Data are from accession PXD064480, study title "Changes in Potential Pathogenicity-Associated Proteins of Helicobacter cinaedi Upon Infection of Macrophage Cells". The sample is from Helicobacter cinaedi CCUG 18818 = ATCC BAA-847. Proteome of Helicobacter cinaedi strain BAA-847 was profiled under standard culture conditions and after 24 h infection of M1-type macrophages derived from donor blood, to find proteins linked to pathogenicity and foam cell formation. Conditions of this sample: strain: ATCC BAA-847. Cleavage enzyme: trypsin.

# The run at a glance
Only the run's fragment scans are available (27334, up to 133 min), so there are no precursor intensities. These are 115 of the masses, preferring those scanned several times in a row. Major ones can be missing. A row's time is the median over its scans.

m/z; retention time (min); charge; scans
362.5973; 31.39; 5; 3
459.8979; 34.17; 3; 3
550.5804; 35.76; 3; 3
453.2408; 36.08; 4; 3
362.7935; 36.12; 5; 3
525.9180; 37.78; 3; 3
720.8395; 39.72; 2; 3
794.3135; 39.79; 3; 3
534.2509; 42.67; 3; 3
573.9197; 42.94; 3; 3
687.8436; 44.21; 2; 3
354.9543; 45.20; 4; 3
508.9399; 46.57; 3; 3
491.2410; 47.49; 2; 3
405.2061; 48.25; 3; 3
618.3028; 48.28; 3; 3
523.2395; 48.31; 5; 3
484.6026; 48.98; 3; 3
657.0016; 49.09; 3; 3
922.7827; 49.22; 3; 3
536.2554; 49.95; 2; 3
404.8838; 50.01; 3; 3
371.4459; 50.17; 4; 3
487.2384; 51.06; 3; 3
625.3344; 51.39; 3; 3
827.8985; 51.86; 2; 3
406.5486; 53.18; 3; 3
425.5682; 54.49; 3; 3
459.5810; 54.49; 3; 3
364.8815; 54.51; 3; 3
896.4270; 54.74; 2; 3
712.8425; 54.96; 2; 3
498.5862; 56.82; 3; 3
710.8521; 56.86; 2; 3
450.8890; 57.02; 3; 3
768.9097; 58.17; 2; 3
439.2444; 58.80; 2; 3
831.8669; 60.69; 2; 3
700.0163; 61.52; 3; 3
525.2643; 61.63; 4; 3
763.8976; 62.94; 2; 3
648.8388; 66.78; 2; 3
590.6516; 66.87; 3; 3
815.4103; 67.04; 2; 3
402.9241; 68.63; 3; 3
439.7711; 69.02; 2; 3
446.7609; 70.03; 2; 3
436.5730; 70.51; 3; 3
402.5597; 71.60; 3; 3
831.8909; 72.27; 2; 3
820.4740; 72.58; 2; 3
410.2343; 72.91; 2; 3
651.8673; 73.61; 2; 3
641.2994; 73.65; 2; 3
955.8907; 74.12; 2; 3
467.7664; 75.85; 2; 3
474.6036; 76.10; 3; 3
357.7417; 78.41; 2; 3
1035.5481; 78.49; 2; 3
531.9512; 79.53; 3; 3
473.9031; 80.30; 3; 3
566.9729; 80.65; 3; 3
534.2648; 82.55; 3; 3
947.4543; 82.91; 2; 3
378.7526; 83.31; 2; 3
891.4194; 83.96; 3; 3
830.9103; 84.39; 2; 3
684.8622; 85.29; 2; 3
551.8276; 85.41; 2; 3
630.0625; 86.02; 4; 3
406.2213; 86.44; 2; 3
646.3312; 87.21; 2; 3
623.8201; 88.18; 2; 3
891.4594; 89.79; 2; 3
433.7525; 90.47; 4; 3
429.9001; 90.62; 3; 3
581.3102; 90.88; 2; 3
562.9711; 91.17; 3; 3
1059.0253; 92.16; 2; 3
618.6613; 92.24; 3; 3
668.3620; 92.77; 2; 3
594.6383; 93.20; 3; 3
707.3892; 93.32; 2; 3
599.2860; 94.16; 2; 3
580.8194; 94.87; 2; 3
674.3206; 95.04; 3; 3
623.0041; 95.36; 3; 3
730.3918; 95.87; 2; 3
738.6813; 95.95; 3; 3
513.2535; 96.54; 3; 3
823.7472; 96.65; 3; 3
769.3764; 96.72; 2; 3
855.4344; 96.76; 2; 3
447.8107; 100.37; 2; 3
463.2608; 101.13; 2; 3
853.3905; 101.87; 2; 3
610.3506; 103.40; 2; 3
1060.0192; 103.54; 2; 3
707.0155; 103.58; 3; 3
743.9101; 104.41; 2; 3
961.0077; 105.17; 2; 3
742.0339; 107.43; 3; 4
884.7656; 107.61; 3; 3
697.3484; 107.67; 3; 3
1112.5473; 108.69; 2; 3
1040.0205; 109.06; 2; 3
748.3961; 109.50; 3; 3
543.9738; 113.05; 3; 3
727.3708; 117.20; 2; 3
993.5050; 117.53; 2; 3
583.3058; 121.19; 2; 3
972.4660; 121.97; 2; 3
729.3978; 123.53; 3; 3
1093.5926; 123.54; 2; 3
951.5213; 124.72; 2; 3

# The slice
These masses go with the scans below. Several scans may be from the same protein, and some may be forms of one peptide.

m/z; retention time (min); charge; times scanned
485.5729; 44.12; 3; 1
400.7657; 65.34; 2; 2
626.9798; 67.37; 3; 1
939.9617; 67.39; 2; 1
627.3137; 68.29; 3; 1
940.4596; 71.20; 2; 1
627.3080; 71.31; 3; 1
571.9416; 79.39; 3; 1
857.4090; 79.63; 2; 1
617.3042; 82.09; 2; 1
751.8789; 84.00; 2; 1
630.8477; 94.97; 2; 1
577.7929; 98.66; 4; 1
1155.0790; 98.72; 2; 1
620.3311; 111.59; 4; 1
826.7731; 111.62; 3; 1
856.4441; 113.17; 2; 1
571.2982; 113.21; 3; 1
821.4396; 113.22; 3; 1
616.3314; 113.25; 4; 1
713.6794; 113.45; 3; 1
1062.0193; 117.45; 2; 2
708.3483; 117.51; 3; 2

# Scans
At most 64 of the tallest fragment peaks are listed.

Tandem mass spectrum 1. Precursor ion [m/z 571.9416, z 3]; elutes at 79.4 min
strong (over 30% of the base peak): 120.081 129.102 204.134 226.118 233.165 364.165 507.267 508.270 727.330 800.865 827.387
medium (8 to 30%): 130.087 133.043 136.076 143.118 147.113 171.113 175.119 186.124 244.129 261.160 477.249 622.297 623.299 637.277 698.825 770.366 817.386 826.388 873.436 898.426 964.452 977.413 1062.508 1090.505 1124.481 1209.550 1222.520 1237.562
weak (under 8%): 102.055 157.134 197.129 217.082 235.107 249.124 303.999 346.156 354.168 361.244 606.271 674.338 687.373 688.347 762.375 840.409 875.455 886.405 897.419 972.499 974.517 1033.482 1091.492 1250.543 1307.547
Sequence: IFGPVRDYEC(+57.02)LC(+57.02)GK
How sure: 99%
Fragment annotation: 120.08 imm F | 727.33 y(12)++ | 233.17 a(2)+ | 800.87 y(13)++ | 364.17 y(3)+ | 204.13 y(2)+ | 129.10 y(1)-H2O+ | 136.08 imm Y | 133.04 imm C(cam) | 147.11 y(1)+ | 698.83 y(11)++ | 130.09 y(1)-NH3+ | 477.25 y(4)+ | 637.28 y(5)+ | 186.12 y(2)-H2O+ | 1237.56 b(10)+ | 261.16 b(2)+ | 197.13 int. PV | 346.16 y(3)-H2O+ | 102.06 imm E

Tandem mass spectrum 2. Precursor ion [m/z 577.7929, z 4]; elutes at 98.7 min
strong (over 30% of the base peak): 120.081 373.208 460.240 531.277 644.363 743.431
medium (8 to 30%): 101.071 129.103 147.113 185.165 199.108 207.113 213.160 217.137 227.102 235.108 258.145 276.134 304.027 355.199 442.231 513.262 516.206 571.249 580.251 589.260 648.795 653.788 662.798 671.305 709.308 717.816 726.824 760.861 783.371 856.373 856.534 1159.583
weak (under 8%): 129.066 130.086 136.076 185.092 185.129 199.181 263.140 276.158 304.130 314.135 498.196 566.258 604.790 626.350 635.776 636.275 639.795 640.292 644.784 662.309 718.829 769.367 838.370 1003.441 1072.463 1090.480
Sequence: EDDRPKDFSSFQLVLASPEK
How sure: 99%
Fragment annotation: 373.21 y(3)+ | 644.36 y(6)+ | 120.08 imm F | 531.28 y(5)+ | 460.24 y(4)+ | 743.43 y(7)+ | 726.82 b(12)++ | 227.10 int. PE | 129.10 y(1)-H2O+ | 516.21 b(4)+ | 185.17 int. LV-CO | 147.11 y(1)+ | 662.80 b(11)++ | 580.25 b(10)-H2O++ | 235.11 int. FS | 207.11 int. FS-CO | 101.07 imm Q | 783.37 b(13)++ | 717.82 b(12)-H2O++ | 199.11 int. PE-CO | 589.26 b(10)++ | 258.15 y(2)-H2O+ | 513.26 y(5)-H2O+ | 653.79 b(11)-H2O++ | 213.16 int. LV | 442.23 y(4)-H2O+ | 276.13 int. FQ | 856.37 b(7)+ | 355.20 y(3)-H2O+ | 1072.46 b(9)-H2O+ | 498.20 b(4)-H2O+ | 626.35 y(6)-H2O+ | 1003.44 b(8)+ | 185.09 int. SP | 185.13 int. LA | 276.16 y(2)+ | 838.37 b(7)-H2O+ | 314.14 int. SPE | 1090.48 b(9)+ | 130.09 y(1)-NH3+

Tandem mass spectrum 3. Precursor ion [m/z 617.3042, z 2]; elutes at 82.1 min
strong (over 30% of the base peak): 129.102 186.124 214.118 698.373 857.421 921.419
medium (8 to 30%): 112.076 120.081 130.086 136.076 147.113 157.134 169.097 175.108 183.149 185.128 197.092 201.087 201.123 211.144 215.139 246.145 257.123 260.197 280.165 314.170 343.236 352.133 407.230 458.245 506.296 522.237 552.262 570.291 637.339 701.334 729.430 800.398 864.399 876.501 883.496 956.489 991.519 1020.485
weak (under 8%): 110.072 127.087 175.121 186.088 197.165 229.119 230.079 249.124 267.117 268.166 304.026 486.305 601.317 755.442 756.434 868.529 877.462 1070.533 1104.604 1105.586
Sequence: VNVGYMYM(+15.99)LK
How sure: 99%
Fragment annotation: 214.12 b(2)+ | 129.10 y(1)-H2O+ | 857.42 y(7)-CH4SO+ | 921.42 y(7)+ | 186.12 a(2)+ | 136.08 imm Y | 197.09 b(2)-NH3+ | 570.29 y(4)+ | 147.11 y(1)+ | 956.49 y(8)-CH4SO+ | 701.33 y(5)+ | 130.09 y(1)-NH3+ | 407.23 y(3)+ | 637.34 y(5)-CH4SO+ | 343.24 y(3)-CH4SO+ | 1020.49 y(8)+ | 864.40 y(6)+ | 800.40 y(6)-CH4SO+ | 506.30 y(4)-CH4SO+ | 260.20 y(2)+ | 352.13 int. GYM | 1070.53 y(9)-CH4SO+

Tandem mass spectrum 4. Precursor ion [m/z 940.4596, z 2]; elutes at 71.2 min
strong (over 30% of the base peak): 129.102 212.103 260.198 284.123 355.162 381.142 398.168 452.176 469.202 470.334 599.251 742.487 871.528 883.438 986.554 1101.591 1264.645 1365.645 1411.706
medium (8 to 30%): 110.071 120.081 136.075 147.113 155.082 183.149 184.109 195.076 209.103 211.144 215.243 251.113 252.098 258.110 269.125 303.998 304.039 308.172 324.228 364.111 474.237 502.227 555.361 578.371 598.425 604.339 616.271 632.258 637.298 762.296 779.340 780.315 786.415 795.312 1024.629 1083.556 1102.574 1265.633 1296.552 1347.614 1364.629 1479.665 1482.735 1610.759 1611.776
Sequence: NPGEAFYDN(+0.98)EGSKPILK
How sure: 99%
Fragment annotation: 470.33 y(4)+ | 986.55 y(9)+ | 871.53 y(8)+ | 1264.65 y(11)+ | 212.10 b(2)+ | 1101.59 y(10)+ | 883.44 y(16)++ | 355.16 int. PGEA | 452.18 b(5)-NH3+ | 284.12 int. PGE | 381.14 b(4)-NH3+ | 1411.71 y(12)+ | 469.20 b(5)+ | 398.17 b(4)+ | 129.10 y(1)-H2O+ | 260.20 y(2)+ | 599.25 b(6)-NH3+ | 742.49 y(7)+ | 1482.74 y(13)+ | 195.08 b(2)-NH3+ | 147.11 y(1)+ | 211.14 int. PI | 269.13 b(3)+ | 1611.78 y(14)+ | 184.11 a(2)+ | 598.43 y(5)+ | 1083.56 y(10)-H2O+ | 120.08 imm F | 252.10 b(3)-NH3+ | 324.23 int. PIL | 155.08 int. PG | 258.11 int. GEA | 502.23 int. PGEAF | 779.34 b(7)+ | 136.08 imm Y | 183.15 int. PI-CO | 251.11 b(3)-H2O+ | 616.27 b(6)+ | 762.30 b(7)-NH3+

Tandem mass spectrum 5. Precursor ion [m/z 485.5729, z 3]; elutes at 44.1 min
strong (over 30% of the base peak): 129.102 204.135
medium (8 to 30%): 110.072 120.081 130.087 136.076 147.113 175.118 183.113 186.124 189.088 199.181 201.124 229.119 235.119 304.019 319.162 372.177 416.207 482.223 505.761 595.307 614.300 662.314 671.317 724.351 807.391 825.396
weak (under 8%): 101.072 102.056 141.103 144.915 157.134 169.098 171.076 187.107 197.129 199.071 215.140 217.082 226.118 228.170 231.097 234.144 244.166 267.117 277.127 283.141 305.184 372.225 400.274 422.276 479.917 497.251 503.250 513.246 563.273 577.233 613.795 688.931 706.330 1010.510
Sequence: IDTDGKTELYDGK
How sure: 99%
Fragment annotation: 129.10 y(1)-H2O+ | 204.14 y(2)+ | 147.11 y(1)+ | 825.40 y(7)+ | 186.12 y(2)-H2O+ | 136.08 imm Y | 319.16 y(3)+ | 201.12 a(2)+ | 130.09 y(1)-NH3+ | 482.22 y(4)+ | 671.32 y(12)++ | 229.12 b(2)+ | 662.31 y(12)-H2O++ | 595.31 y(5)+ | 189.09 int. DT-CO | 807.39 y(7)-H2O+ | 505.76 y(9)++ | 724.35 y(6)+ | 231.10 int. TE | 563.27 y(10)++ | 613.80 y(11)++ | 1010.51 y(9)+ | 217.08 int. DT | 199.07 int. DT-H2O | 706.33 y(6)-H2O+ | 497.25 y(9)-NH3++ | 187.11 y(2)-NH3+ | 102.06 imm E

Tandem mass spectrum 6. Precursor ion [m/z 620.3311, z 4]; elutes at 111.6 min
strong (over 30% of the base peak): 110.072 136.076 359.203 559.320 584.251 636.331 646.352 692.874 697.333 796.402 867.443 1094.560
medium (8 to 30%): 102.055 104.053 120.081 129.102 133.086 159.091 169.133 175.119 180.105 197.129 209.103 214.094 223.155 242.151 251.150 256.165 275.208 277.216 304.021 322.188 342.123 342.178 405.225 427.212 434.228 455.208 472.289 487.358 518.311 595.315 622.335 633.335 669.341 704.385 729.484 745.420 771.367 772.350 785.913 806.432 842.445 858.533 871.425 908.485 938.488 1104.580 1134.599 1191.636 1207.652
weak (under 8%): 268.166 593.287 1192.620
Sequence: M(+15.99)GHIELVAPVAHIWYVSSLPSR
How sure: 99%
Fragment annotation: 646.35 y(6)+ | 359.20 y(3)+ | 697.33 b(6)+ | 1094.56 y(9)+ | 867.44 b(8)+ | 110.07 imm H | 559.32 y(5)+ | 796.40 b(7)+ | 636.33 b(12)++ | 136.08 imm Y | 584.25 b(5)+ | 692.87 b(13)++ | 175.12 y(1)+ | 745.42 y(7)+ | 908.49 y(8)+ | 1207.65 y(10)+ | 405.23 int. PVAH | 806.43 y(14)++ | 785.91 b(14)++ | 342.18 y(3)-NH3+ | 518.31 int. PVAHI | 1134.60 b(11)+ | 472.29 y(4)+ | 169.13 int. PV-CO | 251.15 int. HI | 104.05 imm M | 704.39 int. PVAHIW | 342.12 b(3)+ | 427.21 a(4)+ | 455.21 b(4)+ | 209.10 int. AH | 159.09 imm W | 197.13 int. PV | 180.11 y(3)++ | 102.06 imm E | 669.34 a(6)+ | 223.16 int. HI-CO | 322.19 int. AHI | 633.34 b(6)-CH4SO+ | 268.17 int. VAP

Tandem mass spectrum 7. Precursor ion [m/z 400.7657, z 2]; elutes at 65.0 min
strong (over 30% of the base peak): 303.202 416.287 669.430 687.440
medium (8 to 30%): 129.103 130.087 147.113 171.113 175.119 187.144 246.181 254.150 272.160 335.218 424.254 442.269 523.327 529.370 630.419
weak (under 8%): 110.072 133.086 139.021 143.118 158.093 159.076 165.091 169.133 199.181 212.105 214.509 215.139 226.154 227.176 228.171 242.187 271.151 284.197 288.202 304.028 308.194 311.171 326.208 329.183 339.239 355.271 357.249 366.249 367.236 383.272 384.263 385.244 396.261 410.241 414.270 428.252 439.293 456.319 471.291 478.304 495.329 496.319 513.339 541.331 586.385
Sequence: IGTLLGVK
How sure: 99%
Fragment annotation: 687.44 y(7)+ | 669.43 y(7)-H2O+ | 303.20 y(3)+ | 416.29 y(4)+ | 254.15 b(3)-H2O+ | 630.42 y(6)+ | 147.11 y(1)+ | 529.37 y(5)+ | 171.11 b(2)+ | 129.10 y(1)-H2O+ | 246.18 y(2)+ | 130.09 y(1)-NH3+ | 272.16 b(3)+ | 335.22 y(7)-H2O++ | 187.14 int. TL-CO | 143.12 a(2)+ | 385.24 b(4)+ | 367.24 b(4)-H2O+ | 215.14 int. TL | 199.18 int. LL-CO | 227.18 int. LL | 284.20 int. LLG | 228.17 y(2)-H2O+ | 159.08 int. GT | 357.25 a(4)+

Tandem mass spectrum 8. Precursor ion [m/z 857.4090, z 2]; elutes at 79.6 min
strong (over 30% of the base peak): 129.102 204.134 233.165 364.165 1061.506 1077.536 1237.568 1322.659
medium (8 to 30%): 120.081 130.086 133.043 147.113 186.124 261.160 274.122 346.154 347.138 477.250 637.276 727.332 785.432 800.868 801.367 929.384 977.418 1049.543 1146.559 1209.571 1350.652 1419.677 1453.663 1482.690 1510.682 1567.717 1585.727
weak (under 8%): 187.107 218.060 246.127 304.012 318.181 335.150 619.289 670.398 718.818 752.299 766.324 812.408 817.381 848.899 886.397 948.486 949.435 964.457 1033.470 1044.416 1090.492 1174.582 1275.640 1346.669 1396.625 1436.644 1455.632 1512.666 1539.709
The same neutral mass as scan 1, at another charge and at about the same time. Shared peaks include that scan's b(10)+, y(1)+, y(2)+, y(3)+, y(4)+, y(5)+, y(12)++ and y(13)++.
Sequence: IFGPVRDYEC(+57.02)LC(+57.02)GK
How sure: 99%
Fragment annotation: 364.17 y(3)+ | 204.13 y(2)+ | 1322.66 a(11)+ | 233.17 a(2)+ | 1237.57 b(10)+ | 1077.54 b(9)+ | 129.10 y(1)-H2O+ | 1350.65 b(11)+ | 133.04 imm C(cam) | 147.11 y(1)+ | 801.37 y(13)++ isotope | 120.08 imm F | 727.33 y(12)++ | 800.87 y(13)++ | 186.12 y(2)-H2O+ | 477.25 y(4)+ | 1453.66 y(12)+ | 637.28 y(5)+ | 130.09 y(1)-NH3+ | 261.16 b(2)+ | 1482.69 a(12)+ | 1510.68 b(12)+ | 785.43 b(7)+ | 1049.54 a(9)+ | 1209.57 a(10)+ | 347.14 y(3)-NH3+ | 346.15 y(3)-H2O+ | 1567.72 b(13)+ | 929.38 y(7)+ | 274.12 int. C(+57.02)L | 218.06 int. C(+57.02)G | 848.90 parent-NH3++ | 766.32 y(6)+ | 1044.42 y(8)+ | 718.82 y(12)-NH3++ | 948.49 b(8)+ | 670.40 b(6)+ | 619.29 b(10)++ | 1539.71 a(13)+ | 318.18 b(3)+ | 1396.63 y(11)+ | 187.11 y(2)-NH3+ | 246.13 int. C(+57.02)L-CO

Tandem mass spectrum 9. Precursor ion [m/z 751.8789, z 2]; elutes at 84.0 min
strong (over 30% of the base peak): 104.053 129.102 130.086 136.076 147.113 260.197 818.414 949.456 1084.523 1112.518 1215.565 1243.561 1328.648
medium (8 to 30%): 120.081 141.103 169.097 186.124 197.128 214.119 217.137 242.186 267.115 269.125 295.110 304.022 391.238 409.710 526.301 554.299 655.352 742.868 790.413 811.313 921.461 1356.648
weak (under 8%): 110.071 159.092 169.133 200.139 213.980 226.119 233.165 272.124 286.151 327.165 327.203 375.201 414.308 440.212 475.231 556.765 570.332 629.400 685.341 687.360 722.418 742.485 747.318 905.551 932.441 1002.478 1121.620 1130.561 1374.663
Sequence: ERVNVGYMYMLK
How sure: 99%
Fragment annotation: 949.46 b(8)+ | 136.08 imm Y | 1112.52 b(9)+ | 1243.56 b(10)+ | 147.11 y(1)+ | 1215.57 a(10)+ | 818.41 b(7)+ | 129.10 y(1)-H2O+ | 260.20 y(2)+ | 1084.52 a(9)+ | 130.09 y(1)-NH3+ | 1328.65 a(11)+ | 104.05 imm M | 186.12 int. VN-CO | 921.46 a(8)+ | 391.24 y(3)+ | 1356.65 b(11)+ | 214.12 int. VN | 655.35 b(6)+ | 409.71 b(7)++ | 554.30 y(4)+ | 295.11 int. YM | 267.12 int. YM-CO | 742.87 parent-H2O++ | 242.19 y(2)-H2O+ | 269.13 b(2)-NH3+ | 475.23 b(8)++ | 687.36 y(11)++ | 286.15 b(2)+ | 556.77 b(9)++ | 685.34 y(5)+

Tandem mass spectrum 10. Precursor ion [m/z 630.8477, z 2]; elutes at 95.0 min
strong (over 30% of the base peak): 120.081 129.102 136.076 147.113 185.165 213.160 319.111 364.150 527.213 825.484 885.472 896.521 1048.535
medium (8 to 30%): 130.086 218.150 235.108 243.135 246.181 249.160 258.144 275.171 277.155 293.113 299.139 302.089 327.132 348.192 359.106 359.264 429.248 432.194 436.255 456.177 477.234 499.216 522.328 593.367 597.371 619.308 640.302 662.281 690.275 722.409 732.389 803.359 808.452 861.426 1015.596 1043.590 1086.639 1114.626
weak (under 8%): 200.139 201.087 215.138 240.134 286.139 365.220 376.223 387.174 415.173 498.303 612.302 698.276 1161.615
Sequence: VLYYEAYIVK
How sure: 99%
Fragment annotation: 185.17 a(2)+ | 136.08 imm Y | 129.10 y(1)-H2O+ | 213.16 b(2)+ | 1048.54 y(8)+ | 885.47 y(7)+ | 147.11 y(1)+ | 364.15 int. YEA | 527.21 int. YYEA | 722.41 y(6)+ | 130.09 y(1)-NH3+ | 593.37 y(5)+ | 246.18 y(2)+ | 359.26 y(3)+ | 522.33 y(4)+ | 456.18 int. YYE | 477.23 int. EAYI | 348.19 int. AYI | 376.22 b(3)+ | 1161.62 y(9)+
Probable second peptide in the scan: RVLEVLDAFAK/2 at m/z 630.87, with 218.15 y(2)+ | 365.22 y(3)+ | 436.26 y(4)+ | 498.30 b(4)+ | 597.37 b(5)+ | 825.48 b(7)+ | 896.52 b(8)+ | 1043.59 b(9)+ | 1114.63 b(10)+

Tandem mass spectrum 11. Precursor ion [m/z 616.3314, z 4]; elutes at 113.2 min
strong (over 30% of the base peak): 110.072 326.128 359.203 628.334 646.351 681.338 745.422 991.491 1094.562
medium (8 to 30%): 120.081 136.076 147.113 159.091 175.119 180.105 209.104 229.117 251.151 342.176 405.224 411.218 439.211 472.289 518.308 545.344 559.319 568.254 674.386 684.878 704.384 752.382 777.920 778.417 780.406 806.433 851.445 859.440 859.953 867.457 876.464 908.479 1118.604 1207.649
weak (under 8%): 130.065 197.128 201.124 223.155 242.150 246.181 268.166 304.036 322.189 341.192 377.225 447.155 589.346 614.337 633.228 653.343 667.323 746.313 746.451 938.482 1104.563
Relative to scan 6, the neutral mass is about 16.00 Da lighter. The peaks in common include scan 6's y(4)+, y(5)+, y(6)+, y(7)+, y(8)+, y(9)+, y(10)+ and y(14)++. Moved by the same mass: that scan's b(3)+ to 326.13, b(4)+ to 439.21, b(5)+ to 568.25, b(6)+ to 681.34, b(7)+ to 780.41.
Sequence: MGHIELVAPVAHIWYVSSLPSR
How sure: 99%
Fragment annotation: 646.35 y(6)+ | 359.20 y(3)+ | 745.42 y(7)+ | 681.34 b(6)+ | 110.07 imm H | 628.33 b(12)++ | 1094.56 y(9)+ | 326.13 b(3)+ | 559.32 y(5)+ | 780.41 b(7)+ | 568.25 b(5)+ | 136.08 imm Y | 851.45 b(8)+ | 342.18 y(3)-NH3+ | 175.12 y(1)+ | 684.88 b(13)++ | 806.43 y(14)++ | 439.21 b(4)+ | 405.22 int. PVAH | 518.31 int. PVAHI | 908.48 y(8)+ | 472.29 y(4)+ | 1207.65 y(10)+ | 1118.60 b(11)+ | 778.42 b(14)++ isotope | 180.11 y(3)++ | 777.92 b(14)++ | 411.22 a(4)+ | 704.38 int. PVAHIW | 859.44 b(15)++ | 209.10 int. AH | 159.09 imm W | 251.15 int. HI | 653.34 a(6)+ | 197.13 int. PV | 223.16 int. HI-CO | 322.19 int. AHI | 201.12 int. SL | 268.17 int. VAP | 341.19 y(3)-H2O+

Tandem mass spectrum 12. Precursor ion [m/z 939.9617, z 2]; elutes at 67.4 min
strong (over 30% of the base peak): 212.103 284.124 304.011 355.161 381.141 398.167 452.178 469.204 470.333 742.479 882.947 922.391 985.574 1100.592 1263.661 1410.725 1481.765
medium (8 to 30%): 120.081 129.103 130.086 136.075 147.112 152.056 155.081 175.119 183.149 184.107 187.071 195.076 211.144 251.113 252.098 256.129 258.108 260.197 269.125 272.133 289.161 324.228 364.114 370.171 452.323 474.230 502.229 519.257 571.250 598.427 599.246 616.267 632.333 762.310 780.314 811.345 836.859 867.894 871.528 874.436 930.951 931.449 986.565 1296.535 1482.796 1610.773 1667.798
Relative to scan 4, this peptide measures about 1.00 Da lighter. The peaks in common include scan 4's b(5)+, b(6)+, y(1)+, y(2)+, y(4)+, y(5)+, y(7)+ and y(8)+. Shifted by that mass: that scan's y(9)+ to 985.57, y(10)+ to 1100.59, y(11)+ to 1263.66, y(12)+ to 1410.73, y(13)+ to 1481.77.
Sequence: NPGEAFYDNEGSKPILK
How sure: 99%
Fragment annotation: 470.33 y(4)+ | 1263.66 y(11)+ | 1410.73 y(12)+ | 882.95 y(16)++ | 212.10 b(2)+ | 284.12 int. PGE | 1100.59 y(10)+ | 398.17 b(4)+ | 1481.77 y(13)+ | 355.16 int. PGEA | 381.14 b(4)-NH3+ | 452.18 b(5)-NH3+ | 985.57 y(9)+ | 469.20 b(5)+ | 742.48 y(7)+ | 129.10 y(1)-H2O+ | 260.20 y(2)+ | 599.25 b(6)-NH3+ | 195.08 b(2)-NH3+ | 269.13 b(3)+ | 502.23 int. PGEAF | 598.43 y(5)+ | 147.11 y(1)+ | 184.11 a(2)+ | 252.10 b(3)-NH3+ | 931.45 parent-NH3++ | 211.14 int. PI | 616.27 b(6)+ | 258.11 int. GEA | 183.15 int. PI-CO | 251.11 b(3)-H2O+ | 762.31 b(7)-NH3+ | 370.17 a(4)+ | 136.08 imm Y | 130.09 y(1)-NH3+ | 324.23 int. PIL | 120.08 imm F | 874.44 y(16)-NH3++ | 871.53 y(8)+ | 155.08 int. PG | 452.32 y(4)-H2O+ | 187.07 int. GE | 930.95 parent-H2O++ | 632.33 y(11)++

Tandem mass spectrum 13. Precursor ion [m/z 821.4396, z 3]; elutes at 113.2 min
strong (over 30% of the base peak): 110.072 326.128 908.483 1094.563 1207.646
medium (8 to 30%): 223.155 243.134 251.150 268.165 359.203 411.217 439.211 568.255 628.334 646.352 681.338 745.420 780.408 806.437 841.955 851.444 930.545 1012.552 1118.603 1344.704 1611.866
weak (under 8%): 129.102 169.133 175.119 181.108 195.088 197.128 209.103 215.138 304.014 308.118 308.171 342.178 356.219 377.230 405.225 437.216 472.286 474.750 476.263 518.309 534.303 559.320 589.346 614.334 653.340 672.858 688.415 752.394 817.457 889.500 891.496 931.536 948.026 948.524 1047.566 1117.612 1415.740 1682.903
The same neutral mass as scan 11, at another charge and at about the same time. The peaks in common include scan 11's y(4)+, y(5)+, y(6)+, y(7)+, y(8)+, y(9)+, y(10)+ and y(14)++.
Sequence: MGHIELVAPVAHIWYVSSLPSR
How sure: 99%
Fragment annotation: 1094.56 y(9)+ | 110.07 imm H | 326.13 b(3)+ | 908.48 y(8)+ | 1207.65 y(10)+ | 851.44 b(8)+ | 646.35 y(6)+ | 745.42 y(7)+ | 568.26 b(5)+ | 1118.60 b(11)+ | 1344.70 y(11)+ | 780.41 b(7)+ | 223.16 int. HI-CO | 1611.87 y(14)+ | 681.34 b(6)+ | 628.33 b(12)++ | 251.15 int. HI | 439.21 b(4)+ | 243.13 int. IE | 806.44 y(14)++ | 411.22 a(4)+ | 359.20 y(3)+ | 841.96 y(15)++ | 1012.55 y(18)++ | 268.17 int. VAP | 1415.74 y(12)+ | 308.12 b(3)-H2O+ | 559.32 y(5)+ | 405.23 int. PVAH | 195.09 int. GH | 209.10 int. AH | 342.18 y(3)-NH3+ | 948.52 y(17)++ isotope | 672.86 y(11)++ | 474.75 b(9)++ | 518.31 int. PVAHI | 356.22 int. IEL | 308.17 int. GHI | 175.12 y(1)+ | 181.11 int. AH-CO | 437.22 int. GHIE | 215.14 int. IE-CO | 1682.90 y(15)+ | 653.34 a(6)+ | 197.13 int. PV | 472.29 y(4)+ | 1047.57 b(10)+ | 948.03 y(17)++ | 169.13 int. PV-CO | 891.50 y(16)++

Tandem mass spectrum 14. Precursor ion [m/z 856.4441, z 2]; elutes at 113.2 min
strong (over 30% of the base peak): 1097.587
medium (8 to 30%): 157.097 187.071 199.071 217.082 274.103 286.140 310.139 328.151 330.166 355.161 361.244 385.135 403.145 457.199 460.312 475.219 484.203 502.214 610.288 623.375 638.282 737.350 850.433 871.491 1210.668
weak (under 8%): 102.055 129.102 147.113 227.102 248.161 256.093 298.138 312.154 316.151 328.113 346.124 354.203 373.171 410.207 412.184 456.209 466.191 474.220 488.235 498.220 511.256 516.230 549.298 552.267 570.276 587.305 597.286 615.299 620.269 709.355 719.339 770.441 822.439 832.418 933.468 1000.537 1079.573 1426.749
Sequence: VGESEIPETFYVLTK
How sure: 99%
Fragment annotation: 1097.59 y(9)+ | 737.35 int. PETFYV | 638.28 int. PETFY | 217.08 int. ES | 484.20 b(5)-H2O+ | 502.21 b(5)+ | 460.31 y(4)+ | 286.14 b(3)+ | 330.17 int. SEI | 403.15 int. GESE | 328.15 int. PET | 274.10 int. GES | 157.10 b(2)+ | 1210.67 y(10)+ | 187.07 int. GE | 475.22 int. PETF | 355.16 b(4)-H2O+ | 310.14 int. PET-H2O | 623.38 y(5)+ | 871.49 y(7)+ | 361.24 y(3)+ | 199.07 int. ES-H2O | 248.16 y(2)+ | 474.22 a(5)+ | 256.09 int. GES-H2O | 373.17 b(4)+ | 1079.57 y(9)-H2O+ | 227.10 int. PE | 102.06 imm E | 587.31 a(6)+ | 412.18 int. TFY | 312.15 int. SEI-H2O | 770.44 y(6)+ | 549.30 y(9)++ | 597.29 b(6)-H2O+ | 511.26 int. TFYV | 328.11 int. ESE-H2O | 1000.54 y(8)+ | 615.30 b(6)+ | 129.10 a(2)+ | 410.21 int. FYV | 346.12 int. ESE | 1426.75 y(12)+ | 147.11 y(1)+

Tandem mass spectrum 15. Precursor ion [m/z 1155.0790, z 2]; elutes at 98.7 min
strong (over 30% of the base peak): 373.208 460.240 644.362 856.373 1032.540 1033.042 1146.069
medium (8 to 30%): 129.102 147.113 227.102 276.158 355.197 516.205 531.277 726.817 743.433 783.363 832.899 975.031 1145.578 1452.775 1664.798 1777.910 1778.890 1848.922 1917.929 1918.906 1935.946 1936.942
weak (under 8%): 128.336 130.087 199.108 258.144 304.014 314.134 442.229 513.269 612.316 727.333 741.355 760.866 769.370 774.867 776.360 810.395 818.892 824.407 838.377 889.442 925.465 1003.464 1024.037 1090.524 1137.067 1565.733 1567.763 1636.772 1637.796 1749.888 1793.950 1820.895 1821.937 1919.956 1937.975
Sequence: EDDRPKDFSSFQLVLASPEK as its M+1 isotope
How sure: 99%
Fragment annotation: 373.21 y(3)+ | 460.24 y(4)+ | 1033.04 y(18)++ isotope | 1146.07 parent-NH3++ | 856.37 b(7)+ | 1032.54 y(18)++ | 644.36 y(6)+ | 1145.58 parent-H2O++ | 531.28 y(5)+ | 516.21 b(4)+ | 227.10 int. PE | 783.36 b(13)++ | 975.03 y(17)++ | 147.11 y(1)+ | 1848.92 b(16)+ | 1936.94 b(17)+ isotope | 743.43 y(7)+ | 832.90 b(14)++ | 1452.78 y(13)+ | 1664.80 b(14)+ | 355.20 y(3)-H2O+ | 726.82 b(12)++ | 1935.95 b(17)+ | 1917.93 b(17)-H2O+ | 276.16 y(2)+ | 1918.91 b(17)-NH3+ | 129.10 y(1)-H2O+ | 513.27 y(5)-H2O+ | 442.23 y(4)-H2O+ | 1565.73 b(13)+ | 199.11 int. PE-CO | 741.36 b(6)+ | 314.13 int. SPE | 258.14 y(2)-H2O+ | 1024.04 y(18)-NH3++ | 130.09 y(1)-NH3+ | 889.44 b(15)++ | 838.38 b(7)-H2O+ | 1003.46 b(8)+

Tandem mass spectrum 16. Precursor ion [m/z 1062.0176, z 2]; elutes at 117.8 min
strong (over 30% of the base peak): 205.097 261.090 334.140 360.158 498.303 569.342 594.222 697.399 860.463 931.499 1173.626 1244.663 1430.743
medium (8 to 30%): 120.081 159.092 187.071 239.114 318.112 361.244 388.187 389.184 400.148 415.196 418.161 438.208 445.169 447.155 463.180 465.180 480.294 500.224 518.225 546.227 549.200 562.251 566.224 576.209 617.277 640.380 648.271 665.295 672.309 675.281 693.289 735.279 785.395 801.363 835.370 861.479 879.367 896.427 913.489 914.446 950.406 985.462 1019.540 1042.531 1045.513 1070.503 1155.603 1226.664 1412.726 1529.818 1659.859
Sequence: FGEMEVWALEAYGAAHTLK
How sure: 99%
Fragment annotation: 1430.74 y(13)+ | 1244.66 y(12)+ | 334.14 b(3)+ | 1173.63 y(11)+ | 261.09 int. EM | 931.50 y(9)+ | 697.40 y(7)+ | 498.30 y(4)+ | 860.46 y(8)+ | 594.22 b(5)+ | 360.16 int. MEV | 569.34 y(5)+ | 205.10 b(2)+ | 465.18 b(4)+ | 1529.82 y(14)+ | 318.11 int. GEM | 447.16 int. GEME | 120.08 imm F | 1042.53 y(10)-H2O+ | 950.41 b(8)+ | 693.29 b(6)+ | 187.07 int. GE | 361.24 y(3)+ | 576.21 b(5)-H2O+ | 480.29 y(4)-H2O+ | 640.38 y(6)+ | 1412.73 y(13)-H2O+ | 665.30 a(6)+ | 879.37 b(7)+ | 159.09 imm W | 239.11 int. HT | 415.20 int. EVW | 566.22 a(5)+ | 913.49 y(9)-H2O+ | 675.28 b(6)-H2O+

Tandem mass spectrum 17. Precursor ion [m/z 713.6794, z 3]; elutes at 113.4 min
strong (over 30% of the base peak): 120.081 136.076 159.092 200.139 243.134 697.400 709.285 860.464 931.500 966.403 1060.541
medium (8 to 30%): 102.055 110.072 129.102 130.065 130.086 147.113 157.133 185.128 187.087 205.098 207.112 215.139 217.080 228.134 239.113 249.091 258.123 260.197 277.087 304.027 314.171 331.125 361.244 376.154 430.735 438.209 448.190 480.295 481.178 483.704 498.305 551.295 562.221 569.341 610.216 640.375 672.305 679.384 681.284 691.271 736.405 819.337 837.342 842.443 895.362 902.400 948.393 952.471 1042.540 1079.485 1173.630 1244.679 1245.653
Compared with scan 16, this peptide measures about 16.00 Da heavier. Recurring here: that scan's y(3)+, y(4)+, y(5)+, y(6)+, y(7)+, y(8)+, y(9)+ and y(11)+. Moved by the same mass: that scan's b(4)+ to 481.18, b(5)+ to 610.22, b(6)+ to 709.29, b(7)+ to 895.36, b(8)+ to 966.40.
Sequence: FGEM(+15.99)EVWALEAYGAAHTLK
How sure: 99%
Fragment annotation: 697.40 y(7)+ | 136.08 imm Y | 860.46 y(8)+ | 931.50 y(9)+ | 966.40 b(8)+ | 120.08 imm F | 1060.54 y(10)+ | 159.09 imm W | 709.29 b(6)+ | 243.13 int. LE | 498.31 y(4)+ | 895.36 b(7)+ | 102.06 imm E | 569.34 y(5)+ | 147.11 y(1)+ | 376.15 int. M(+15.99)EV | 640.38 y(6)+ | 1173.63 y(11)+ | 430.74 y(8)++ | 110.07 imm H | 361.24 y(3)+ | 1042.54 y(10)-H2O+ | 215.14 int. TL | 185.13 int. AL | 902.40 b(8)-CH4SO+ | 277.09 int. EM(+15.99) | 129.10 y(1)-H2O+ | 157.13 int. AL-CO | 610.22 b(5)+ | 314.17 int. ALE | 691.27 b(6)-H2O+ | 679.38 y(7)-H2O+ | 480.30 y(4)-H2O+ | 239.11 int. HT | 948.39 b(8)-H2O+ | 187.09 b(2)-H2O+ | 130.09 y(1)-NH3+ | 249.09 int. EM(+15.99)-CO | 205.10 b(2)+ | 1079.49 b(9)+ | 260.20 y(2)+ | 258.12 int. WA | 481.18 b(4)+

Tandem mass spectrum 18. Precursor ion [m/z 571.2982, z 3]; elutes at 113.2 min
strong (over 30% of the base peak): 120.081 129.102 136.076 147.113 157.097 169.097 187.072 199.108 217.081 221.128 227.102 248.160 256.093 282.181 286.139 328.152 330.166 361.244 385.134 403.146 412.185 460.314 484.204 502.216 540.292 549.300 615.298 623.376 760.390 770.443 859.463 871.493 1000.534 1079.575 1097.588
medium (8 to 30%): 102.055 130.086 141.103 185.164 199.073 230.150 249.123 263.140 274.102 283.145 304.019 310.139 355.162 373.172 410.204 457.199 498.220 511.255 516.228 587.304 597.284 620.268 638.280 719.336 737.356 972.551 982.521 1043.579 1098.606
Same neutral mass as scan 14, in a different charge state and at about the same time. The peaks in common include scan 14's y(3)+, y(4)+, y(5)+, y(6)+, y(7)+, y(8)+, y(9)+ and y(9)++.
Sequence: VGESEIPETFYVLTK
How sure: 99%
Fragment annotation: 871.49 y(7)+ | 227.10 int. PE | 623.38 y(5)+ | 120.08 imm F | 199.11 int. PE-CO | 361.24 y(3)+ | 248.16 y(2)+ | 217.08 int. ES | 770.44 y(6)+ | 502.22 b(5)+ | 1079.58 y(9)-H2O+ | 540.29 y(9)-H2O++ | 1097.59 y(9)+ | 460.31 y(4)+ | 1000.53 y(8)+ | 484.20 b(5)-H2O+ | 286.14 b(3)+ | 129.10 a(2)+ | 615.30 b(6)+ | 136.08 imm Y | 147.11 y(1)+ | 157.10 b(2)+ | 403.15 int. GESE | 412.19 int. TFY | 549.30 y(9)++ | 187.07 int. GE | 328.15 int. PET | 330.17 int. SEI | 221.13 int. TF-CO | 256.09 int. GES-H2O | 199.07 int. ES-H2O | 982.52 y(8)-H2O+ | 274.10 int. GES | 310.14 int. PET-H2O | 355.16 b(4)-H2O+ | 102.06 imm E | 263.14 int. YV | 410.20 int. FYV | 587.30 a(6)+ | 597.28 b(6)-H2O+ | 130.09 y(1)-NH3+ | 373.17 b(4)+ | 249.12 int. TF | 230.15 y(2)-H2O+ | 511.26 int. TFYV | 638.28 int. PETFY

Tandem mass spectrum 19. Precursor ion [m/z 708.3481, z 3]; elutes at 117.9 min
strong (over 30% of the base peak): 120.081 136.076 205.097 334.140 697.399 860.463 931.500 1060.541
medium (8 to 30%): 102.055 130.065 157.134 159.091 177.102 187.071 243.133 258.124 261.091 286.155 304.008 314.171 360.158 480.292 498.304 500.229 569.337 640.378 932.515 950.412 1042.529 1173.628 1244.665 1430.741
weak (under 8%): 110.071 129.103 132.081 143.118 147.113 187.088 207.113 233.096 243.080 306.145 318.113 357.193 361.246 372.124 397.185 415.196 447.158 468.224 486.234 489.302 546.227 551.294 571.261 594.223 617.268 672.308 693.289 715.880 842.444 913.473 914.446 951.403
Same neutral mass as scan 16, at another charge and at about the same time. Shared peaks include that scan's y(5)+, y(6)+, y(7)+, y(8)+, y(9)+, y(11)+, y(12)+ and y(13)+.
Sequence: FGEMEVWALEAYGAAHTLK
How sure: 99%
Fragment annotation: 120.08 imm F | 697.40 y(7)+ | 860.46 y(8)+ | 931.50 y(9)+ | 1060.54 y(10)+ | 205.10 b(2)+ | 334.14 b(3)+ | 136.08 imm Y | 1173.63 y(11)+ | 159.09 imm W | 1244.67 y(12)+ | 261.09 int. EM | 950.41 b(8)+ | 498.30 y(4)+ | 569.34 y(5)+ | 177.10 a(2)+ | 102.06 imm E | 1042.53 y(10)-H2O+ | 1430.74 y(13)+ | 187.07 int. GE | 258.12 int. WA | 243.13 int. LE | 640.38 y(6)+ | 314.17 int. ALE | 286.16 int. VW | 480.29 y(4)-H2O+ | 360.16 int. MEV | 361.25 y(3)+ | 357.19 int. VWA | 693.29 b(6)+ | 318.11 int. GEM | 147.11 y(1)+ | 594.22 b(5)+ | 233.10 int. EM-CO | 397.19 int. EVW-H2O | 129.10 y(1)-H2O+ | 486.23 int. EVWA | 187.09 b(2)-H2O+ | 715.88 y(13)++ | 842.44 y(8)-H2O+ | 110.07 imm H | 415.20 int. EVW | 243.08 int. EM-H2O | 306.15 a(3)+

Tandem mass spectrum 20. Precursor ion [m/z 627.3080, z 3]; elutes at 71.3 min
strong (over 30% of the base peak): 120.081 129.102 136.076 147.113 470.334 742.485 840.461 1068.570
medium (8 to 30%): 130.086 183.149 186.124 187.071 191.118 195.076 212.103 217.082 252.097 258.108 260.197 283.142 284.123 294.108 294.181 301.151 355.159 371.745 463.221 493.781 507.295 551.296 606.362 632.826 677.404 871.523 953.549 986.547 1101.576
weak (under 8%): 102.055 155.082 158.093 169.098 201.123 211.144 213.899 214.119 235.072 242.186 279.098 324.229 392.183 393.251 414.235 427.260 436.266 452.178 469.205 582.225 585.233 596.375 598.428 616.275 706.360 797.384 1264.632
The same neutral mass as scan 4, at another charge and at about the same time. Recurring here: scan 4's y(2)+, y(4)+, y(5)+, y(7)+, y(8)+, y(9)+, y(10)+ and y(11)+.
Sequence: NPGEAFYDN(+0.98)EGSKPILK
How sure: 99%
Fragment annotation: 129.10 y(1)-H2O+ | 136.08 imm Y | 742.49 y(7)+ | 470.33 y(4)+ | 120.08 imm F | 147.11 y(1)+ | 986.55 y(9)+ | 1101.58 y(10)+ | 130.09 y(1)-NH3+ | 195.08 b(2)-NH3+ | 284.12 int. PGE | 493.78 y(9)++ | 871.52 y(8)+ | 260.20 y(2)+ | 212.10 b(2)+ | 258.11 int. GEA | 632.83 y(11)++ | 355.16 int. PGEA | 371.75 y(7)++ | 187.07 int. GE | 252.10 b(3)-NH3+ | 183.15 int. PI-CO | 551.30 y(10)++ | 279.10 int. YD | 1264.63 y(11)+ | 797.38 y(14)-H2O++ | 211.14 int. PI | 436.27 y(8)++ | 324.23 int. PIL | 616.28 b(6)+ | 706.36 y(12)++ | 427.26 y(8)-H2O++ | 155.08 int. PG | 598.43 y(5)+ | 242.19 y(2)-H2O+ | 102.06 imm E | 452.18 b(5)-NH3+ | 469.21 b(5)+

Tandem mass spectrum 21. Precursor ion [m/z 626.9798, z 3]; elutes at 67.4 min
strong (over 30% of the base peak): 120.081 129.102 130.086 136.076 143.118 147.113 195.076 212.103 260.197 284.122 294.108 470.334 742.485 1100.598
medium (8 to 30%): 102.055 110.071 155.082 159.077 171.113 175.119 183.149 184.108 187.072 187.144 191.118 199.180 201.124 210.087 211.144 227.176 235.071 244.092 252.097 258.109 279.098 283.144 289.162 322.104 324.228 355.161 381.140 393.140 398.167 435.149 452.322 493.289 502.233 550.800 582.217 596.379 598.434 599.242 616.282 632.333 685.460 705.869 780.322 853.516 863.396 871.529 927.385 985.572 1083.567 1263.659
The same neutral mass as scan 12, in a different charge state and at about the same time. Recurring here: that scan's y(4)+, y(5)+, y(7)+, y(8)+, y(9)+, y(10)+, y(11)+ and y(11)++.
Sequence: NPGEAFYDNEGSKPILK
How sure: 99%
Fragment annotation: 470.33 y(4)+ | 136.08 imm Y | 129.10 y(1)-H2O+ | 742.49 y(7)+ | 147.11 y(1)+ | 120.08 imm F | 260.20 y(2)+ | 130.09 y(1)-NH3+ | 195.08 b(2)-NH3+ | 212.10 b(2)+ | 1100.60 y(10)+ | 284.12 int. PGE | 632.33 y(11)++ | 705.87 y(12)++ | 211.14 int. PI | 985.57 y(9)+ | 355.16 int. PGEA | 258.11 int. GEA | 187.07 int. GE | 183.15 int. PI-CO | 871.53 y(8)+ | 155.08 int. PG | 252.10 b(3)-NH3+ | 184.11 a(2)+ | 1263.66 y(11)+ | 102.06 imm E | 550.80 y(10)++ | 227.18 int. IL | 393.14 int. YDN | 159.08 int. GE-CO | 324.23 int. PIL | 493.29 y(9)++ | 199.18 int. IL-CO | 502.23 int. PGEAF | 279.10 int. YD | 187.14 y(3)++ | 381.14 b(4)-NH3+ | 685.46 y(6)+ | 1083.57 y(10)-NH3+ | 598.43 y(5)+ | 599.24 b(6)-NH3+ | 452.32 y(4)-H2O+ | 398.17 b(4)+ | 853.52 y(8)-H2O+ | 244.09 int. NE

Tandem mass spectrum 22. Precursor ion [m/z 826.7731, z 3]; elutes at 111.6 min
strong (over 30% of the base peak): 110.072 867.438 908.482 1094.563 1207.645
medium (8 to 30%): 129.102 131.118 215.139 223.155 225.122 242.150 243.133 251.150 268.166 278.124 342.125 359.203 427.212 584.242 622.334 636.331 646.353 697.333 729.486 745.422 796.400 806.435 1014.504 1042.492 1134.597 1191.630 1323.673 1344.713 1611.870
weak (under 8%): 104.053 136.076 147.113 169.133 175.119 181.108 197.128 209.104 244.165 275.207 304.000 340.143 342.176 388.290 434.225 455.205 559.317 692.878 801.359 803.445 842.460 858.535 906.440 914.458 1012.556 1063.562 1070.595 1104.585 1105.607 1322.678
The same neutral mass as scan 6, at another charge and at about the same time. The peaks in common include that scan's y(3)+, y(5)+, y(6)+, y(7)+, y(8)+, y(9)+, y(10)+ and y(14)++.
Sequence: M(+15.99)GHIELVAPVAHIWYVSSLPSR
How sure: 99%
Fragment annotation: 1094.56 y(9)+ | 110.07 imm H | 867.44 b(8)+ | 908.48 y(8)+ | 1207.65 y(10)+ | 1134.60 b(11)+ | 342.13 b(3)+ | 745.42 y(7)+ | 636.33 b(12)++ | 646.35 y(6)+ | 243.13 int. IE | 223.16 int. HI-CO | 796.40 b(7)+ | 215.14 int. IE-CO | 806.44 y(14)++ | 278.12 b(3)-CH4SO+ | 427.21 a(4)+ | 697.33 b(6)+ | 251.15 int. HI | 1344.71 y(11)+ | 359.20 y(3)+ | 1611.87 y(14)+ | 268.17 int. VAP | 584.24 b(5)+ | 225.12 int. IE-H2O | 197.13 int. PV | 181.11 int. AH-CO | 455.21 b(4)+ | 1063.56 b(10)+ | 209.10 int. AH | 104.05 imm M | 803.45 b(8)-CH4SO+ | 692.88 b(13)++ | 169.13 int. PV-CO | 175.12 y(1)+ | 1070.60 b(11)-CH4SO+ | 136.08 imm Y | 1012.56 y(18)++ | 434.23 b(8)++ | 559.32 y(5)+ | 342.18 y(3)-NH3+

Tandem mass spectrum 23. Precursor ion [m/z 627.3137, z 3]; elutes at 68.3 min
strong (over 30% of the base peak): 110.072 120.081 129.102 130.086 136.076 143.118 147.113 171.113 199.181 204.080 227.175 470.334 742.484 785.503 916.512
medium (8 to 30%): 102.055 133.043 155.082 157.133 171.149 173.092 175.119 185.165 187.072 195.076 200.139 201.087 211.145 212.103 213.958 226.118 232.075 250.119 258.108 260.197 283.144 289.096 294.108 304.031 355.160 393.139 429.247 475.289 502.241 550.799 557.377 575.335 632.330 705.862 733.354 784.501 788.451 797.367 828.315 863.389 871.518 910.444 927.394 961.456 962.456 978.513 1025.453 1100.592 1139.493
Sequence: NPGEAFYDNEGSKPILK as its M+1 isotope
How sure: 99%
Fragment annotation: 129.10 y(1)-H2O+ | 136.08 imm Y | 470.33 y(4)+ | 120.08 imm F | 147.11 y(1)+ | 742.48 y(7)+ | 130.09 y(1)-NH3+ | 212.10 b(2)+ | 1100.59 y(10)+ | 260.20 y(2)+ | 632.33 y(11)++ | 195.08 b(2)-NH3+ | 550.80 y(10)++ | 705.86 y(12)++ | 102.06 imm E | 258.11 int. GEA | 393.14 int. YDN | 355.16 int. PGEA | 871.52 y(8)+

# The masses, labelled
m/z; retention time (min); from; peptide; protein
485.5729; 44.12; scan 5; IDTDGKTELYDGK; rpoB
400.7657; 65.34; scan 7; IGTLLGVK; rpoB
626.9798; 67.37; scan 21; NPGEAFYDNEGSKPILK; rpoB
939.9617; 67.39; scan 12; NPGEAFYDNEGSKPILK; rpoB
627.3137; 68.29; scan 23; NPGEAFYDNEGSKPILK as its M+1 isotope; rpoB
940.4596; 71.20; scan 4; NPGEAFYDN(+0.98)EGSKPILK; rpoB
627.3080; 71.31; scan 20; NPGEAFYDN(+0.98)EGSKPILK; rpoB
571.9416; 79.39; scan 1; IFGPVRDYEC(+57.02)LC(+57.02)GK; rpoB
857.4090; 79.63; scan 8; IFGPVRDYEC(+57.02)LC(+57.02)GK; rpoB
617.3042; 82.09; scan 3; VNVGYMYM(+15.99)LK; rpoB
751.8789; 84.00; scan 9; ERVNVGYMYMLK; rpoB
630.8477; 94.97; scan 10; VLYYEAYIVK; rpoB
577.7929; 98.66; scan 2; EDDRPKDFSSFQLVLASPEK; rpoB
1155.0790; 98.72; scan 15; EDDRPKDFSSFQLVLASPEK as its M+1 isotope; rpoB
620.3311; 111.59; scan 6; M(+15.99)GHIELVAPVAHIWYVSSLPSR; rpoB
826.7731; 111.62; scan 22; M(+15.99)GHIELVAPVAHIWYVSSLPSR; rpoB
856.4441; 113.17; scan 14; VGESEIPETFYVLTK; rpoB
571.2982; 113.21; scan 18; VGESEIPETFYVLTK; rpoB
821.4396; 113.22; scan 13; MGHIELVAPVAHIWYVSSLPSR; rpoB
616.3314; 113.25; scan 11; MGHIELVAPVAHIWYVSSLPSR; rpoB
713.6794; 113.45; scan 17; FGEM(+15.99)EVWALEAYGAAHTLK; rpoB
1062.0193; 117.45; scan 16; FGEMEVWALEAYGAAHTLK; rpoB
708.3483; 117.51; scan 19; FGEMEVWALEAYGAAHTLK; rpoB

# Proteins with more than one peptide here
- Scans 1, 2, 3, 4, 5, 6, 7, 8, 9, 10, 11, 12, 13, 14, 15, 16, 17, 18, 19, 20, 21, 22 and 23: 11 peptides of Multifunctional fusion protein (rpoB, A0ABN0B7Z4). These scans cover residues 1237-1249, 1256-1267, 1303-1321, 1347-1361, 1390-1409, 1441-1454, 1482-1511 and 1518-1544 of its 2891 residues.